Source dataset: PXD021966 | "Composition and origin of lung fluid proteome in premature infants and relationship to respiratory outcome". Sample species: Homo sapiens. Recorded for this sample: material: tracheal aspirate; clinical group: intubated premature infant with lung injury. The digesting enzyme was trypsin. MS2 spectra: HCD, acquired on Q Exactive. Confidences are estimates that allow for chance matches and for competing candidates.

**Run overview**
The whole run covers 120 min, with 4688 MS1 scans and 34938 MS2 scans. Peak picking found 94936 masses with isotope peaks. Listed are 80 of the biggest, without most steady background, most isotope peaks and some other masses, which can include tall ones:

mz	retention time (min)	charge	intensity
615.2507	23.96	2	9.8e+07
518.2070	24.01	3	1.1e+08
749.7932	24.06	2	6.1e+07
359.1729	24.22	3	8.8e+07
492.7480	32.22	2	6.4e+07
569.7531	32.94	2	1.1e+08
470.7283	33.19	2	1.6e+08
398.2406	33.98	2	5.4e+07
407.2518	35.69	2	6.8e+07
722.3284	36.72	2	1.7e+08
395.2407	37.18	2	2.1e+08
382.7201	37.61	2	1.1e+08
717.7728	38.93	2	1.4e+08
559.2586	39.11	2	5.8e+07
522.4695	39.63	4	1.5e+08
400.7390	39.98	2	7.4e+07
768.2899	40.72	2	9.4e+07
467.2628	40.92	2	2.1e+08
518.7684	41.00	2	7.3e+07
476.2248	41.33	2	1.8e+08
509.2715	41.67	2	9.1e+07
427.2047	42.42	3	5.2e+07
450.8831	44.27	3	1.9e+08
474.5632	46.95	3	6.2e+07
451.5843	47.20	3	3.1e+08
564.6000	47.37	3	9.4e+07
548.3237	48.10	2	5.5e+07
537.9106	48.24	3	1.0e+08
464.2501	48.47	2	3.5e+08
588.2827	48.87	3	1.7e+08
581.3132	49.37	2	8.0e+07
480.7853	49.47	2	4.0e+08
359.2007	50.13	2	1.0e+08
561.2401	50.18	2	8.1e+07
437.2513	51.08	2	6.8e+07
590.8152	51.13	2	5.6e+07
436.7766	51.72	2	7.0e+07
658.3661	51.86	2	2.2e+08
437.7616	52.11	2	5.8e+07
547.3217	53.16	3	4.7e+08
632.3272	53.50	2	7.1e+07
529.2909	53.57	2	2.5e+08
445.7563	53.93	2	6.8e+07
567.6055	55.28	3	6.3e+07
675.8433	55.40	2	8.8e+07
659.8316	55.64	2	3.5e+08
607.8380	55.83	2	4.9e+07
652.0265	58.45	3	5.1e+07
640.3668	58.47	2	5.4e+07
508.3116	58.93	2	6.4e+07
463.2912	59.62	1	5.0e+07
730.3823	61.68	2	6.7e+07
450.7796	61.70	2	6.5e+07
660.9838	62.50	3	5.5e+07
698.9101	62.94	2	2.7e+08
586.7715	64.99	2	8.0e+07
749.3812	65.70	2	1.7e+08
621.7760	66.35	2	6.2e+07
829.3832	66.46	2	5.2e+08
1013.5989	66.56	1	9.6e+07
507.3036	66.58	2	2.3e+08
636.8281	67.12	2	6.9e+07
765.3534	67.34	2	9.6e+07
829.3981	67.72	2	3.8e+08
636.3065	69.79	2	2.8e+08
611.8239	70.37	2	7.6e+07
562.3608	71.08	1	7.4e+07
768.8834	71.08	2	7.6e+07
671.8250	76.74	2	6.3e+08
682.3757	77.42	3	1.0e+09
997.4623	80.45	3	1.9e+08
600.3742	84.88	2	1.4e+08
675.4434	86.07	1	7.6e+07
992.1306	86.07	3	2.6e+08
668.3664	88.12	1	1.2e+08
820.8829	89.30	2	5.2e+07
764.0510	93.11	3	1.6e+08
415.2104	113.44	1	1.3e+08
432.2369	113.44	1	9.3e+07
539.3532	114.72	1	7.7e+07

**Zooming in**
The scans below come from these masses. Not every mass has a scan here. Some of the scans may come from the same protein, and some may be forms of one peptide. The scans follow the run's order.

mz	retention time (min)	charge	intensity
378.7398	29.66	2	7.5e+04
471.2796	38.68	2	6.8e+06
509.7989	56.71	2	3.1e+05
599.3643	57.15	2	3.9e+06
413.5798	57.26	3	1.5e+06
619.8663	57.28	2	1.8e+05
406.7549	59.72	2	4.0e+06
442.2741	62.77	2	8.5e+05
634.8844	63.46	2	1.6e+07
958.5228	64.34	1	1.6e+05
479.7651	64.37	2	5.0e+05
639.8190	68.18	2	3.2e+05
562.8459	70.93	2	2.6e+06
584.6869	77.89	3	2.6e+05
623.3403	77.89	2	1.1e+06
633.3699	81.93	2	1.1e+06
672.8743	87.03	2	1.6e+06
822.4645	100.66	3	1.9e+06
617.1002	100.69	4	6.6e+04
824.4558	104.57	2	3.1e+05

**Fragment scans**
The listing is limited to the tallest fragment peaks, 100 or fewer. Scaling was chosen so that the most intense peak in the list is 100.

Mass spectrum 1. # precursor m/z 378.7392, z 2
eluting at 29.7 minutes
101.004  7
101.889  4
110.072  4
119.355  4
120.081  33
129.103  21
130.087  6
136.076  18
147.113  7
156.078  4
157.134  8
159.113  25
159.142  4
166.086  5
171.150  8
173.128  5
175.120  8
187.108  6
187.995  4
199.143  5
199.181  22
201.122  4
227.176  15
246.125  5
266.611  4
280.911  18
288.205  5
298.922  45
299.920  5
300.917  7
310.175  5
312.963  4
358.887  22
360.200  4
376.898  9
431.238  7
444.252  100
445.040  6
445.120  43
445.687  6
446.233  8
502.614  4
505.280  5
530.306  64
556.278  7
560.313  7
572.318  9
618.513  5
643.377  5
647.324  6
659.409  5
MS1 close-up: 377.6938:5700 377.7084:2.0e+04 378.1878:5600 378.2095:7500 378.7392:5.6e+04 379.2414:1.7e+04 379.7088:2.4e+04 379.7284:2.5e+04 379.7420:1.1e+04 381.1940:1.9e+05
Candidate: LLVAQGR (prob. 98%)
Protein: Angiotensinogen (AGT, P01019)
Assigned peaks: 175.120 (y1), 199.181 (a2), 227.176 (b2), 360.200 (y3), 431.238 (y4), 530.306 (y5)

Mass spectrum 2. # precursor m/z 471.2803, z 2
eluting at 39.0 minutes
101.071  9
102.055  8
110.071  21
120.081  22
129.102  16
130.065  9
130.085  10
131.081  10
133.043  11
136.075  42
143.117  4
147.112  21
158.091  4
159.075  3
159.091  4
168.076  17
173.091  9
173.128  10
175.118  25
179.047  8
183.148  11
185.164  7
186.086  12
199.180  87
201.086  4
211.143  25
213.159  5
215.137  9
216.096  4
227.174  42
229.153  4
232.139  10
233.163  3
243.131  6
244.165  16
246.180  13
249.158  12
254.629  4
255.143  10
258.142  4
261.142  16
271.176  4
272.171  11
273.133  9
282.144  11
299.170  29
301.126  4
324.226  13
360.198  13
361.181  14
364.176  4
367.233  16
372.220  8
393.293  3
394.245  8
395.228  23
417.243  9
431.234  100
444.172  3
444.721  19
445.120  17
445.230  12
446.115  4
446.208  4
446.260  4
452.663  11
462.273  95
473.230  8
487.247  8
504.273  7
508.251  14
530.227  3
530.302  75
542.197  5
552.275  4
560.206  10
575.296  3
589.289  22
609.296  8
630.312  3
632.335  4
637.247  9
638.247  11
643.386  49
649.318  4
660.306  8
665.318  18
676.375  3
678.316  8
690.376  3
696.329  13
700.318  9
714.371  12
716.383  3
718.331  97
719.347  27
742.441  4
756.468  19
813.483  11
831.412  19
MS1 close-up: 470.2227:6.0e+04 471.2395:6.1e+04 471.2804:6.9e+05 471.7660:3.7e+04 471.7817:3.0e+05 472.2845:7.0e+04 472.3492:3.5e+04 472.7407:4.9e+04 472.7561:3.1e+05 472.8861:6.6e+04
Relative to scan 1, this peptide measures about 185.08 Da heavier. Recurring here: that scan's y1, y3, y4 and y5.
Candidate: QGLLVAQGR (prob. 99%)
Protein: Angiotensinogen (AGT, P01019)
Assigned peaks: 101.071 (a1), 158.091 (a2), 168.076 (b2-H2O), 175.118 (y1), 186.086 (b2), 232.139 (y2), 271.176 (a3), 282.144 (b3-NH3), 299.170 (b3), 360.198 (y3), 394.245 (b4-H2O), 395.228 (b4-NH3), 431.234 (y4), 462.273 (prec-H2O(2+)), 530.302 (y5), 643.386 (y6), 756.468 (y7), 813.483 (y8)

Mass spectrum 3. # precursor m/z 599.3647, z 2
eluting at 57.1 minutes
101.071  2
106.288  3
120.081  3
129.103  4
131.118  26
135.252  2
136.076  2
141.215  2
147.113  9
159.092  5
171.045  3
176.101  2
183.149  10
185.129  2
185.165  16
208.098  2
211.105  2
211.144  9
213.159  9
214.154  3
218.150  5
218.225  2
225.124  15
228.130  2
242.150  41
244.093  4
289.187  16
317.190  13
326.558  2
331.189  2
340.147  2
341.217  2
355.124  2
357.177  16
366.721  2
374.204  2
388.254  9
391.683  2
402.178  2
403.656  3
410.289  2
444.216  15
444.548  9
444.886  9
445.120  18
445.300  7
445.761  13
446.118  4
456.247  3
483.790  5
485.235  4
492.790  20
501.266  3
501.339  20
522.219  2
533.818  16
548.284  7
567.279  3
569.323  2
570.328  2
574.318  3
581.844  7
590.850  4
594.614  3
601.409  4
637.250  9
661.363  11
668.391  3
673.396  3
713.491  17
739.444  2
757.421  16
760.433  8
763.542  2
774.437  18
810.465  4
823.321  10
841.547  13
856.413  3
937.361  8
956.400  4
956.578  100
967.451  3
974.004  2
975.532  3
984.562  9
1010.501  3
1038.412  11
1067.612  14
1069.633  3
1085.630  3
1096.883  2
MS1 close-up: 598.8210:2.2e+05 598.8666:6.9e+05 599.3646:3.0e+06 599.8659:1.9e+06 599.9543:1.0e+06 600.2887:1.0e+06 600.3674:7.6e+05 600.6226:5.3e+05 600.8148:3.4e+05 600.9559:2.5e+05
Candidate: LQDQLVLVAAK (prob. 99%)
Protein: Angiotensinogen (AGT, P01019)
Assigned peaks: 101.071 (immonium Q), 129.103 (y1-H2O), 147.113 (y1), 185.165 (int LV-CO), 213.159 (int LV), 214.154 (a2), 218.150 (y2), 225.124 (b2-NH3), 242.150 (b2), 244.093 (int QD), 289.187 (y3), 340.147 (b3-NH3), 341.217 (int QLV), 357.177 (b3), 388.254 (y4), 456.247 (int DQLV), 485.235 (b4), 501.339 (y5), 533.818 (y10-H2O(2+)), 590.850 (prec-NH3(2+)), 713.491 (y7), 810.465 (b7), 841.547 (y8), 956.578 (y9), 1067.612 (y10-NH3)

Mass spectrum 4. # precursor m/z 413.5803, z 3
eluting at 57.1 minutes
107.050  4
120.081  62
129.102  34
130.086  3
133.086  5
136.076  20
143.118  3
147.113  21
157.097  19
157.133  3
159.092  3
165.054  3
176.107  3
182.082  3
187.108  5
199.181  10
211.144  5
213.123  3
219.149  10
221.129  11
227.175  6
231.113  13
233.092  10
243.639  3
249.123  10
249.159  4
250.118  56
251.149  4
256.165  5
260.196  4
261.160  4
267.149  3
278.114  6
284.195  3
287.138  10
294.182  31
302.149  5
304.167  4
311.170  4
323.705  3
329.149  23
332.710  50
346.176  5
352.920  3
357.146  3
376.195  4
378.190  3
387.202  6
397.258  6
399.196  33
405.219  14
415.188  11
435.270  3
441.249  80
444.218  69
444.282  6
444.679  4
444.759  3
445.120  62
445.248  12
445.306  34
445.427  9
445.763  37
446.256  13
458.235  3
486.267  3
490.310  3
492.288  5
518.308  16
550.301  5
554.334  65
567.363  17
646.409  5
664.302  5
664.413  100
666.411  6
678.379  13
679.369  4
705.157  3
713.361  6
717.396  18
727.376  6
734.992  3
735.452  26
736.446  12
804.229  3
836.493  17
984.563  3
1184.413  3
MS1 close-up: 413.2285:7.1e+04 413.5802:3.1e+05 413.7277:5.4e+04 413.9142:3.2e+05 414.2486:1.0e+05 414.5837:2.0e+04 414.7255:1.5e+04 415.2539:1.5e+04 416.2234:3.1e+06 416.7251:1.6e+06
Candidate: VGVFTAPGLHLK (prob. 99%)
Protein: Angiotensinogen (AGT, P01019)
Assigned peaks: 120.081 (immonium F), 129.102 (a2), 130.086 (y1-NH3), 147.113 (y1), 157.097 (b2), 256.165 (b3), 260.196 (y2), 304.167 (int GVF), 332.710 (y6(2+)), 397.258 (y3), 486.267 (b5-H2O), 492.288 (y9(2+)), 518.308 (int PGLHL), 567.363 (y5), 664.413 (y6), 735.452 (y7), 836.493 (y8)

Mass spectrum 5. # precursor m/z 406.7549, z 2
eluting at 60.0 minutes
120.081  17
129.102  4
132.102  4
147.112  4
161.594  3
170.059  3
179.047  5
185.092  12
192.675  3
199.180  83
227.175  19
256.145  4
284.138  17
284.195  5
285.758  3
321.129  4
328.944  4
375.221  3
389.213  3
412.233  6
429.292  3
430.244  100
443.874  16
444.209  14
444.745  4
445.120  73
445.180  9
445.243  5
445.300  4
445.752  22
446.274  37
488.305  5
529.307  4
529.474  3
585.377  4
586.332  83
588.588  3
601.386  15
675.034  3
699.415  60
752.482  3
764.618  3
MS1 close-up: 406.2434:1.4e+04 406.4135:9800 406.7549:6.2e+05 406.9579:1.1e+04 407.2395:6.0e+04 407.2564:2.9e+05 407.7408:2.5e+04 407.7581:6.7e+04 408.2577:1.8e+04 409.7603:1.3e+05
Candidate: ILGVPWK (prob. 99%)
Protein: Angiotensinogen (AGT, P01019)
Assigned peaks: 129.102 (y1-H2O), 147.112 (y1), 199.180 (a2), 227.175 (b2), 256.145 (int PW-CO), 284.138 (int PW), 284.195 (b3), 412.233 (y3-H2O), 430.244 (y3), 529.307 (y4), 586.332 (y5), 699.415 (y6)

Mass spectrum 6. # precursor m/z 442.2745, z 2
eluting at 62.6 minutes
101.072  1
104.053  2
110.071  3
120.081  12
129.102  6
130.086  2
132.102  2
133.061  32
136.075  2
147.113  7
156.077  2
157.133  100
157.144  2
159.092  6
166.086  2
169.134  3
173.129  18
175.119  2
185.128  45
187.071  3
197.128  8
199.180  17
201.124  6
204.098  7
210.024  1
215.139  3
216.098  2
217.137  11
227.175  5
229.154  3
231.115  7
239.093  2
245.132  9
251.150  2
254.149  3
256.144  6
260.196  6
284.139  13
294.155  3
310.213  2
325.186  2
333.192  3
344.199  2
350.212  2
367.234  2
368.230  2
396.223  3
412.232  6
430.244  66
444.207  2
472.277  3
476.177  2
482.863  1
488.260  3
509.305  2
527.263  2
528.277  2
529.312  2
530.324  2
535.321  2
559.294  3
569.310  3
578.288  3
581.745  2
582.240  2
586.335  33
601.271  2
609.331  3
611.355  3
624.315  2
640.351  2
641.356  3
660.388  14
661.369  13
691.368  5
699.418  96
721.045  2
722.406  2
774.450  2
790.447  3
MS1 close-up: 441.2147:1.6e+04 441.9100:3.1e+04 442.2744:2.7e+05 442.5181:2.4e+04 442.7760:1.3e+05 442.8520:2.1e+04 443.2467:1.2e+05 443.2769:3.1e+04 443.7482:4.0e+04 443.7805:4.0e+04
Compared with scan 5, the neutral mass is about 71.04 Da heavier. Recurring here: that scan's y1, y3, y4, y5 and y6.
Candidate: AILGVPWK (prob. 99%)
Protein: Angiotensinogen (AGT, P01019)
Assigned peaks: 129.102 (y1-H2O), 130.086 (y1-NH3), 147.113 (y1), 157.133 (a2), 159.092 (immonium W), 169.134 (int VP-CO), 185.128 (b2), 197.128 (int VP), 199.180 (int IL-CO), 227.175 (int IL), 254.149 (int GVP), 256.144 (int PW-CO), 284.139 (int PW), 333.192 (y2), 350.212 (y6(2+)), 367.234 (int LGVP), 412.232 (y3-H2O), 430.244 (y3), 529.312 (y4), 569.310 (y5-NH3), 586.335 (y5), 699.418 (y6)

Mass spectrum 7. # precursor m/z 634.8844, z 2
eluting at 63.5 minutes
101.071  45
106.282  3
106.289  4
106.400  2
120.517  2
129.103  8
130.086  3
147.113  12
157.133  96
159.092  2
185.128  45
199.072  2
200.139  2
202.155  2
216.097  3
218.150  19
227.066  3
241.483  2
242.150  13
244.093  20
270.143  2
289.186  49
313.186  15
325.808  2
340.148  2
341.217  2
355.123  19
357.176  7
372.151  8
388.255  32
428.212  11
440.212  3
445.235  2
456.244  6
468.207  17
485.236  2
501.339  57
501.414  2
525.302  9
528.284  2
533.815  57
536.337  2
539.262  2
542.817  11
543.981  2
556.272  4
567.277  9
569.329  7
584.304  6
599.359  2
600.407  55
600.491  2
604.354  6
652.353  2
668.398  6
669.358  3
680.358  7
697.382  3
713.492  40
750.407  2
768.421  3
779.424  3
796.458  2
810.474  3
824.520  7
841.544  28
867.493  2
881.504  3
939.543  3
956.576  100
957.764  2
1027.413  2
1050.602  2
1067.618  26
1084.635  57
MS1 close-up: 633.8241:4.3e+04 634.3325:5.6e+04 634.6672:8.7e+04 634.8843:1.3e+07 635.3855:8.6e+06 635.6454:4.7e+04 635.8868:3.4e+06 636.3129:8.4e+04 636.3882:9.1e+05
Relative to scan 3, this peptide measures about 71.04 Da heavier. Recurring here: that scan's y1, y2, y3, y4, y5, y7, y8 and y9. Shifted by that mass: that scan's b2 to 313.186 (b3 here), b3 to 428.212 (b4 here), b4 to 556.272 (b5 here), b7 to 881.504 (b8 here).
Candidate: ALQDQLVLVAAK (prob. 99%)
Protein: Angiotensinogen (AGT, P01019)
Assigned peaks: 101.071 (immonium Q), 129.103 (y1-H2O), 130.086 (y1-NH3), 147.113 (y1), 157.133 (a2), 185.128 (b2), 200.139 (y2-H2O), 216.097 (int QD-CO), 218.150 (y2), 242.150 (int LQ), 244.093 (int QD), 289.186 (y3), 313.186 (b3), 341.217 (int QLV), 357.176 (int LQD), 372.151 (int QDQ), 388.255 (y4), 428.212 (b4), 456.244 (int DQLV), 485.236 (int LQDQ), 501.339 (y5), 533.815 (y10-H2O(2+)), 542.817 (y10(2+)), 556.272 (b5), 599.359 (y11(2+)), 600.407 (y6), 669.358 (b6), 713.492 (y7), 750.407 (b7-H2O), 768.421 (b7), 824.520 (y8-NH3), 841.544 (y8), 881.504 (b8), 939.543 (y9-NH3), 956.576 (y9), 1084.635 (y10)

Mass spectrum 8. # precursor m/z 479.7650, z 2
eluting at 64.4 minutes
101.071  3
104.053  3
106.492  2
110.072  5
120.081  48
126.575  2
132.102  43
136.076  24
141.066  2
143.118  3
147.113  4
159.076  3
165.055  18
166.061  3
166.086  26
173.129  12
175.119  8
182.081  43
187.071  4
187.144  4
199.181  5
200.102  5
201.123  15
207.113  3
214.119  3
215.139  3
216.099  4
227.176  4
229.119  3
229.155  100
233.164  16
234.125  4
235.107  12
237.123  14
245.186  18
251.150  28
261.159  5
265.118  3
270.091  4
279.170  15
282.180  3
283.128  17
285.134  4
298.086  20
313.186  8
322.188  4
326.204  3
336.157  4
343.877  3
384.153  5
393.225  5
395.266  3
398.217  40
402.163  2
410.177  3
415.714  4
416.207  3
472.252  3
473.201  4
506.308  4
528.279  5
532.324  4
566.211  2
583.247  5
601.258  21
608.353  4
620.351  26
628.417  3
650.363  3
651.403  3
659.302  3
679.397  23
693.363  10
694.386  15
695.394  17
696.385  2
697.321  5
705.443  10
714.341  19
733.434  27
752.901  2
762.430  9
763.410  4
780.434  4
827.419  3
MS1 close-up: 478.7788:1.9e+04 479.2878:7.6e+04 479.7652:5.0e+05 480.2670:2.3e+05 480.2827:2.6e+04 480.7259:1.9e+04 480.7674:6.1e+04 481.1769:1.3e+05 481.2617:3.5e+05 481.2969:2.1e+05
Candidate: ADSQAQLLL (prob. 85%)
Protein: Angiotensinogen (AGT, P01019)
Assigned peaks: 101.071 (immonium Q), 132.102 (y1), 159.076 (a2), 187.071 (b2), 227.176 (y2-H2O), 245.186 (y2), 384.153 (b4-H2O), 402.163 (b4), 473.201 (b5), 583.247 (b6-H2O), 601.258 (b6), 697.321 (b7-NH3), 714.341 (b7), 827.419 (b8)

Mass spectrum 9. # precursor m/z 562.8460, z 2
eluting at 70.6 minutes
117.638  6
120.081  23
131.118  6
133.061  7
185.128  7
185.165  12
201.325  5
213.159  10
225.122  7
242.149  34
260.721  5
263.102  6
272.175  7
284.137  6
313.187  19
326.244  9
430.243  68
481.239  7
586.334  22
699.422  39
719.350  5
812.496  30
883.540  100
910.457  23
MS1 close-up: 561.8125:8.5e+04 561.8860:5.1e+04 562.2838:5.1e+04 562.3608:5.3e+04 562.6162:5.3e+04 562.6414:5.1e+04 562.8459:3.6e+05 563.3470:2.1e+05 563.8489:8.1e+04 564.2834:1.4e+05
Relative to scan 6, this peptide measures about 241.14 Da heavier. Shared peaks include that scan's y3, y5 and y6.
Candidate: LQAILGVPWK (prob. 99%)
Protein: Angiotensinogen (AGT, P01019)
Assigned peaks: 185.128 (int AI), 225.122 (b2-NH3), 242.149 (b2), 284.137 (int PW), 313.187 (b3), 430.243 (y3), 586.334 (y5), 699.422 (y6), 812.496 (y7), 883.540 (y8)

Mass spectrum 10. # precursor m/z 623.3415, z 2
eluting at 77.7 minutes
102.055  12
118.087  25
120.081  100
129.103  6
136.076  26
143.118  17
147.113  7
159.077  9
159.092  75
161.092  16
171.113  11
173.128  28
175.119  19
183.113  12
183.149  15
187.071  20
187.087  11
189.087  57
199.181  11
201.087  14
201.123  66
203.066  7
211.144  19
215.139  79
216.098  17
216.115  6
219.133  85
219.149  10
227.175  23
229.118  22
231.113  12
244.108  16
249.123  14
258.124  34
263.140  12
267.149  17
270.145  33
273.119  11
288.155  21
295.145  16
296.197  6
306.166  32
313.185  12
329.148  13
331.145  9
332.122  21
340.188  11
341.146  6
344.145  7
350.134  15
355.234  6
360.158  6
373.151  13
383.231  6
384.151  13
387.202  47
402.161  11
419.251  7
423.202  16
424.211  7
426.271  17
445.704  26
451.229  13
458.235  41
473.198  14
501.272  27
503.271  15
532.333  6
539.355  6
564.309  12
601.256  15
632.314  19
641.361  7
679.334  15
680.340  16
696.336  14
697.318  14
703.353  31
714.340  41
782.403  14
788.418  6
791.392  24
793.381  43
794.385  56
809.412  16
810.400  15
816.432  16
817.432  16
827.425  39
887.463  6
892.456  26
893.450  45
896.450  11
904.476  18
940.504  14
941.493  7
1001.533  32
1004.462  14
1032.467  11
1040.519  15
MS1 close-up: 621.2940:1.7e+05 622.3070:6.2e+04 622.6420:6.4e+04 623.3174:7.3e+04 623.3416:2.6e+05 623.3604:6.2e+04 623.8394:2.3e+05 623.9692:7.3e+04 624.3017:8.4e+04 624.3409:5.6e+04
Compared with scan 8, the neutral mass is about 287.15 Da heavier. The peaks in common include that scan's b2, b4, b5, b6, b7 and b8. Shifted by that mass: scan 8's y1 to 419.251 (y4 here), y2 to 532.333 (y5 here).
Candidate: ADSQAQLLLSTV (prob. 99%)
Protein: Angiotensinogen (AGT, P01019)
Assigned peaks: 118.087 (y1), 159.077 (a2), 187.071 (b2), 201.123 (y2-H2O), 219.133 (y2), 288.155 (y3-H2O), 306.166 (y3), 313.185 (int AQL), 355.234 (int QLL), 384.151 (b4-H2O), 402.161 (b4), 419.251 (y4), 426.271 (int AQLL), 473.198 (b5), 532.333 (y5), 601.256 (b6), 696.336 (b7-H2O), 697.318 (b7-NH3), 714.340 (b7), 809.412 (b8-H2O), 810.400 (b8-NH3), 827.425 (b8), 940.504 (b9)

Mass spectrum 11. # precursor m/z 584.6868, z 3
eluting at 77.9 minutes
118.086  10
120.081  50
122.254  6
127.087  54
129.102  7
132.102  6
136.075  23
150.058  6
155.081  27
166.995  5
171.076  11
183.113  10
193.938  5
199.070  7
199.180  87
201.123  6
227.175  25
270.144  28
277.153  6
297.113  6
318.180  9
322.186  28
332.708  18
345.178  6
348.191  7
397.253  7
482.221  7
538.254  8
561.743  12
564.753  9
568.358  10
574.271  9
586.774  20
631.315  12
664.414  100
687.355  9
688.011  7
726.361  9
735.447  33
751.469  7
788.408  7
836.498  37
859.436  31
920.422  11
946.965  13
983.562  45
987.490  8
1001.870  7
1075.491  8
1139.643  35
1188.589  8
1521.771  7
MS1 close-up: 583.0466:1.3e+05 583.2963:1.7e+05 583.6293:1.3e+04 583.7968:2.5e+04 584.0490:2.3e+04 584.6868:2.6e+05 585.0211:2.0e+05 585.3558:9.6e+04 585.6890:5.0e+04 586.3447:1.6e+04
Against scan 4, this peptide measures about 513.32 Da heavier. Recurring here: scan 4's y3, y6, y6(2+), y7 and y8.
Candidate: LLSTVVGVFTAPGLHLK (prob. 90%)
Protein: Angiotensinogen (AGT, P01019)
Assigned peaks: 120.081 (immonium F), 127.087 (int PG-CO), 129.102 (y1-H2O), 155.081 (int PG), 183.113 (int LS-H2O), 199.180 (a2), 201.123 (int LS), 227.175 (b2), 270.144 (int TAP), 332.708 (y6(2+)), 348.191 (int VFT), 397.253 (y3), 664.414 (y6), 735.447 (y7), 751.469 (b8-H2O), 836.498 (y8), 983.562 (y9), 1139.643 (y11)

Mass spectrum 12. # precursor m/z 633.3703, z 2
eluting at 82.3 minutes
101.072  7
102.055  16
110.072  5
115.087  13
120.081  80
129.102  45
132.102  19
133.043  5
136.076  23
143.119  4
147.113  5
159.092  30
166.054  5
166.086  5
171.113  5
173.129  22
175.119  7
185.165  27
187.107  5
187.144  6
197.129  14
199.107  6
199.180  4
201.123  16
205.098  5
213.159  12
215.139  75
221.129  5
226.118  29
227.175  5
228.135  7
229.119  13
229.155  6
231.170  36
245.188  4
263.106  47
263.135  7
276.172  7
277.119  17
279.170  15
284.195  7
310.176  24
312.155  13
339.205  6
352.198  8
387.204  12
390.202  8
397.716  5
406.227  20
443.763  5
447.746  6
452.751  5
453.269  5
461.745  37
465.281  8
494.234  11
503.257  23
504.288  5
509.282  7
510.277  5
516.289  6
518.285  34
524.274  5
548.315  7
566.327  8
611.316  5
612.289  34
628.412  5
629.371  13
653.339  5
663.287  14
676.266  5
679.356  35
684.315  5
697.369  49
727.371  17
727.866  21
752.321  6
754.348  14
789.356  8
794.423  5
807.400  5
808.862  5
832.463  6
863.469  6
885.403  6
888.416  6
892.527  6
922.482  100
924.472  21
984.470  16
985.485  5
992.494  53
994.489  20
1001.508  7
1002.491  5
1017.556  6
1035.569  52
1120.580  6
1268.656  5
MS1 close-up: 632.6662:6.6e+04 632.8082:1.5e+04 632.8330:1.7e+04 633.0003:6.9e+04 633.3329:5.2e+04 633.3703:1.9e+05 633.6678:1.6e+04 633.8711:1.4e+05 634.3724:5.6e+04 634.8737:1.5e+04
Candidate: TIHLTMPQLVL (prob. 99%)
Protein: Angiotensinogen (AGT, P01019)
Assigned peaks: 101.072 (immonium Q), 110.072 (immonium H), 132.102 (y1), 187.144 (a2), 197.129 (b2-H2O), 213.159 (y2-H2O), 215.139 (b2), 231.170 (y2), 339.205 (int PQL), 352.198 (b3), 397.716 (b7(2+)), 461.745 (b8(2+)), 465.281 (b4), 509.282 (b9-H2O(2+)), 518.285 (b9(2+)), 548.315 (b5-H2O), 566.327 (b5), 679.356 (b6-H2O), 697.369 (b6), 794.423 (b7), 922.482 (b8), 1017.556 (b9-H2O), 1035.569 (b9)

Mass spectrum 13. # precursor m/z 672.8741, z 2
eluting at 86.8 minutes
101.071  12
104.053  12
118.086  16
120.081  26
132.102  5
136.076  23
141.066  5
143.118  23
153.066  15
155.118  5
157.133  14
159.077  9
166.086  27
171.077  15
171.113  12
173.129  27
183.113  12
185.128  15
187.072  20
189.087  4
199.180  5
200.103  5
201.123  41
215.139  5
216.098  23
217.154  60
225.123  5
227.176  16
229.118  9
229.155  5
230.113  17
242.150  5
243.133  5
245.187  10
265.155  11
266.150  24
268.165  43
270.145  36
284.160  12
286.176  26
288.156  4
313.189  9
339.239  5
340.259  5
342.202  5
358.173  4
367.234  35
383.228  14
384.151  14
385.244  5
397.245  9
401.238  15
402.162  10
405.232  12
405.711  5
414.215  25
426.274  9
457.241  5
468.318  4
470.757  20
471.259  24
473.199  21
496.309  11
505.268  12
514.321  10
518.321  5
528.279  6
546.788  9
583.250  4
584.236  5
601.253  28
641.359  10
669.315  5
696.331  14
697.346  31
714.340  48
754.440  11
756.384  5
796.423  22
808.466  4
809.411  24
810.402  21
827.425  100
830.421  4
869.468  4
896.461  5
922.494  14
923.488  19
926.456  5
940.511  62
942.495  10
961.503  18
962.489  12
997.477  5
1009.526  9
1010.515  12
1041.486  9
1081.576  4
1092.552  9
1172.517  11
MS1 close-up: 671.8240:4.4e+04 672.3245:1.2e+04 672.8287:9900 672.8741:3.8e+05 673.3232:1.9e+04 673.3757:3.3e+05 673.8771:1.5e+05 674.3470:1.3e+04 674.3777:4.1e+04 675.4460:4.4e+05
Relative to scan 10, the neutral mass is about 99.07 Da heavier. Recurring here: scan 10's b2, b4, b5, b6, b7, b8, b9 and y1. Moved by the same mass: scan 10's y3 to 405.232 (y4 here), y4 to 518.321 (y5 here).
Candidate: ADSQAQLLLSTVV (prob. 99%)
Protein: Angiotensinogen (AGT, P01019)
Assigned peaks: 101.071 (immonium Q), 118.086 (y1), 159.077 (a2), 187.072 (b2), 217.154 (y2), 270.145 (int STV-H2O), 288.156 (int STV), 313.189 (int AQL), 340.259 (int LLL), 384.151 (b4-H2O), 401.238 (int LSTV), 402.162 (b4), 405.232 (y4), 426.274 (int AQLL), 468.318 (int QLLL), 473.199 (b5), 518.321 (y5), 583.250 (b6-H2O), 584.236 (b6-NH3), 601.253 (b6), 696.331 (b7-H2O), 714.340 (b7), 809.411 (b8-H2O), 810.402 (b8-NH3), 827.425 (b8), 922.494 (b9-H2O), 923.488 (b9-NH3), 940.511 (b9), 1009.526 (b10-H2O), 1010.515 (b10-NH3)

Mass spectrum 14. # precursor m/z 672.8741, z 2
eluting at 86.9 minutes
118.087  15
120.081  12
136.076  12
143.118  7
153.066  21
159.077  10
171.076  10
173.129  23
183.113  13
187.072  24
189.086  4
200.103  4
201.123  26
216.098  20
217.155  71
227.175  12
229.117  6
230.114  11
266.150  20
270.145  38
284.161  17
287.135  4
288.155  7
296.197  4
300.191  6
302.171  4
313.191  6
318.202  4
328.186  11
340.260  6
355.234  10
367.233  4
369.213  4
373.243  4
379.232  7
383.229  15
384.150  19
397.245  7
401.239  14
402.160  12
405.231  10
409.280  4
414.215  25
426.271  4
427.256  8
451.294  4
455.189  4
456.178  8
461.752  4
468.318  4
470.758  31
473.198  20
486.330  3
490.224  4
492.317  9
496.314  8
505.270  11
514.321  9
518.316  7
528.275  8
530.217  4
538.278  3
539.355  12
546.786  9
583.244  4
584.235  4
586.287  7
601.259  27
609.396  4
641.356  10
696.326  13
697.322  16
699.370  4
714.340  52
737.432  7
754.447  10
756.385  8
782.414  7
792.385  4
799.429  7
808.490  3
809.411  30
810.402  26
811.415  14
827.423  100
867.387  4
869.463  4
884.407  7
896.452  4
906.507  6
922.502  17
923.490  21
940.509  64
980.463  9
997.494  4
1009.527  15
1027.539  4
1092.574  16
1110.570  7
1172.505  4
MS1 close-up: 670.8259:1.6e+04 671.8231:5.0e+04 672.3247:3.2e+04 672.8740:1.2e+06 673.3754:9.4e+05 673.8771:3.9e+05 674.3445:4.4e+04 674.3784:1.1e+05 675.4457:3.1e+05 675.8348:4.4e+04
Same precursor as scan 13 and at about the same time. Shared peaks include scan 13's b6, b7, b8, b9, y1, y2, y4 and y5.
Candidate: ADSQAQLLLSTVV (prob. 99%)
Protein: Angiotensinogen (AGT, P01019)
Assigned peaks: 118.087 (y1), 159.077 (a2), 171.076 (int ST-H2O), 173.129 (int LS-CO), 183.113 (int LS-H2O), 187.072 (b2), 189.086 (int ST), 200.103 (int QA), 201.123 (int LS), 216.098 (int SQ), 217.155 (y2), 227.175 (int LL), 270.145 (int STV-H2O), 284.161 (int LST-H2O), 287.135 (int SQA), 288.155 (int STV), 300.191 (y3-H2O), 302.171 (int LST), 318.202 (y3), 340.260 (int LLL), 355.234 (int QLL), 384.150 (b4-H2O), 401.239 (int LSTV), 402.160 (b4), 405.231 (y4), 426.271 (int AQLL), 455.189 (b5-H2O), 456.178 (b5-NH3), 468.318 (int QLLL), 473.198 (b5), 518.316 (y5), 583.244 (b6-H2O), 584.235 (b6-NH3), 601.259 (b6), 696.326 (b7-H2O), 714.340 (b7), 799.429 (a8), 809.411 (b8-H2O), 810.402 (b8-NH3), 827.423 (b8), 922.502 (b9-H2O), 923.490 (b9-NH3), 940.509 (b9), 1009.527 (b10-H2O), 1027.539 (b10), 1110.570 (b11-H2O)

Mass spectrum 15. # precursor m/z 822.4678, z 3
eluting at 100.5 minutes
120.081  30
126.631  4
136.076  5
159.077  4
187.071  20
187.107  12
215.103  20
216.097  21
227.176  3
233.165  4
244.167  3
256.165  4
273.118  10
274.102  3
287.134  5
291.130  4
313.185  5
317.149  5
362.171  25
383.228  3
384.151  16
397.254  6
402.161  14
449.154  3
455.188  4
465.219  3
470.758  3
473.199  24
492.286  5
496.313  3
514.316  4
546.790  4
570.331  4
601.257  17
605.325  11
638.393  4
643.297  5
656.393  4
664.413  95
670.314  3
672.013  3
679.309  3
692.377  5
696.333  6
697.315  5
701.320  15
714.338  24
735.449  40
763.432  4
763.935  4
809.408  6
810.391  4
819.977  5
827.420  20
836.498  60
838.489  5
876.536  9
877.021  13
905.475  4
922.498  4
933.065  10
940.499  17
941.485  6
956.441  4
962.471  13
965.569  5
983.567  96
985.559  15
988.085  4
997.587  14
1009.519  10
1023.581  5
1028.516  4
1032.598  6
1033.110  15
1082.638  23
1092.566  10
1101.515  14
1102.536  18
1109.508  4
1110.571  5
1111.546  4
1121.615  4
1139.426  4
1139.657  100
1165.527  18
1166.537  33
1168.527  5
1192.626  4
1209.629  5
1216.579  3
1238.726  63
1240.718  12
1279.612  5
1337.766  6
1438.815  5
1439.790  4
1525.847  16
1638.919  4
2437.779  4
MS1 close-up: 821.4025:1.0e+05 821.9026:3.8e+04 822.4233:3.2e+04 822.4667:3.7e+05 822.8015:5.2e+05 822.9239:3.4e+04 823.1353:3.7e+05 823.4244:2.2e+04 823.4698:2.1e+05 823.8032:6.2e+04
Relative to scan 11, this peptide measures about 713.34 Da heavier. The peaks in common include that scan's y3, y6, y7, y8, y9 and y11. Moved by the same mass: scan 11's b2 to 940.499 (b9 here).
Candidate: ADSQAQLLLSTVVGVFTAPGLHLK (prob. 99%)
Protein: Angiotensinogen (AGT, P01019)
Assigned peaks: 120.081 (immonium F), 159.077 (a2), 187.071 (b2), 216.097 (int SQ), 227.176 (int LL), 256.165 (int VVG), 274.102 (b3), 287.134 (int SQA), 313.185 (int AQL), 384.151 (b4-H2O), 397.254 (y3), 402.161 (b4), 455.188 (b5-H2O), 473.199 (b5), 492.286 (y9(2+)), 570.331 (y11(2+)), 601.257 (b6), 664.413 (y6), 696.333 (b7-H2O), 697.315 (b7-NH3), 714.338 (b7), 735.449 (y7), 763.432 (y15(2+)), 763.935 (y15(2+) isotope), 809.408 (b8-H2O), 810.391 (b8-NH3), 819.977 (y16(2+)), 827.420 (b8), 836.498 (y8), 876.536 (y17(2+)), 922.498 (b9-H2O), 933.065 (y18(2+)), 940.499 (b9), 965.569 (y9-H2O), 983.567 (y9), 988.085 (y19-H2O(2+)), 1009.519 (b10-H2O), 1032.598 (y20(2+)), 1082.638 (y10), 1110.571 (b11-H2O), 1111.546 (b11-NH3), 1139.657 (y11), 1209.629 (b12-H2O), 1238.726 (y12), 1438.815 (y14), 1525.847 (y15)

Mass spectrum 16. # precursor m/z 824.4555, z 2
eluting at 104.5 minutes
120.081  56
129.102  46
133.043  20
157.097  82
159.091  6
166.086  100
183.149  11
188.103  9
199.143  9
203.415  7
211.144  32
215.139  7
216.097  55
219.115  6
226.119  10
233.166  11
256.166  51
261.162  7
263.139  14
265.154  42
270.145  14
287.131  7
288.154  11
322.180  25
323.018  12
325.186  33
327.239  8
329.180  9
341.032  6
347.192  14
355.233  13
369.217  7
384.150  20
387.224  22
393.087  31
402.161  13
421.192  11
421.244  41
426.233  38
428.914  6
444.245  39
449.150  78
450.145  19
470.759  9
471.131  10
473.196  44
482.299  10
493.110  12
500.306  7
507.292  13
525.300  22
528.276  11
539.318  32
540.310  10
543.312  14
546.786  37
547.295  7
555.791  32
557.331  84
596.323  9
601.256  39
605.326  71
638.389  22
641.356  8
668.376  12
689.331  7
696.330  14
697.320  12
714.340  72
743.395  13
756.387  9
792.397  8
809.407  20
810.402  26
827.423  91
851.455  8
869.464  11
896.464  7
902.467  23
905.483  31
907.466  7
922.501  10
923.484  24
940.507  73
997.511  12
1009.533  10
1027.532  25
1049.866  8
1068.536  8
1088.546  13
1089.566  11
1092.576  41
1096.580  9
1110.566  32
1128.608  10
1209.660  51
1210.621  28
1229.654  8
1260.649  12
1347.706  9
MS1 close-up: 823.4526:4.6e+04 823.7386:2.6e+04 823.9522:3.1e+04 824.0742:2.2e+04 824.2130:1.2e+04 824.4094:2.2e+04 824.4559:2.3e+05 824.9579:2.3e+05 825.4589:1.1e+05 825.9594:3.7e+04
Compared with scan 13, the neutral mass is about 303.16 Da heavier. The peaks in common include that scan's b4, b5, b6, b7, b8 and b9. Shifted by that mass: scan 13's y1 to 421.244 (y4 here).
Candidate: ADSQAQLLLSTVVGVF (prob. 99%)
Protein: Angiotensinogen (AGT, P01019)
Assigned peaks: 120.081 (immonium F), 166.086 (y1), 256.166 (int VVG), 265.154 (y2), 270.145 (int STV-H2O), 288.154 (int STV), 355.233 (int QLL), 384.150 (b4-H2O), 387.224 (int STVV), 402.161 (b4), 421.244 (y4), 473.196 (b5), 601.256 (b6), 696.330 (b7-H2O), 697.320 (b7-NH3), 714.340 (b7), 809.407 (b8-H2O), 810.402 (b8-NH3), 827.423 (b8), 922.501 (b9-H2O), 923.484 (b9-NH3), 940.507 (b9), 1009.533 (b10-H2O), 1027.532 (b10), 1210.621 (b12-NH3)

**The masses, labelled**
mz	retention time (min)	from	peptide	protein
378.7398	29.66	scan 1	LLVAQGR	AGT
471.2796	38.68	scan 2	QGLLVAQGR	AGT
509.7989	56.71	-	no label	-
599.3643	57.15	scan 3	LQDQLVLVAAK	AGT
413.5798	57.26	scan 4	VGVFTAPGLHLK	AGT
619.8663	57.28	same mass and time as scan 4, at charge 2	VGVFTAPGLHLK	AGT
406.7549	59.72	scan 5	ILGVPWK	AGT
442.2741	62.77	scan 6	AILGVPWK	AGT
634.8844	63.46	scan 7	ALQDQLVLVAAK	AGT
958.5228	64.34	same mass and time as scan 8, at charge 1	ADSQAQLLL	AGT
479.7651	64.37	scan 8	ADSQAQLLL	AGT
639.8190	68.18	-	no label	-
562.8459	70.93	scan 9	LQAILGVPWK	AGT
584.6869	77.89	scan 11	LLSTVVGVFTAPGLHLK	AGT
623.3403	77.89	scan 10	ADSQAQLLLSTV	AGT
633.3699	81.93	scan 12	TIHLTMPQLVL	AGT
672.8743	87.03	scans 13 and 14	ADSQAQLLLSTVV	AGT
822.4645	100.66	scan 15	ADSQAQLLLSTVVGVFTAPGLHLK	AGT
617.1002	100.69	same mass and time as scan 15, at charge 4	ADSQAQLLLSTVVGVFTAPGLHLK	AGT
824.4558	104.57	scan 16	ADSQAQLLLSTVVGVF	AGT

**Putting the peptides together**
- Scans 1, 2, 3, 4, 5, 6, 7, 8, 9, 10, 11, 12, 13, 14, 15 and 16: 15 peptides of Angiotensinogen (AGT, P01019). These scans cover residues 74-85, 149-158, 179-211 and 367-377 of its 476 residues.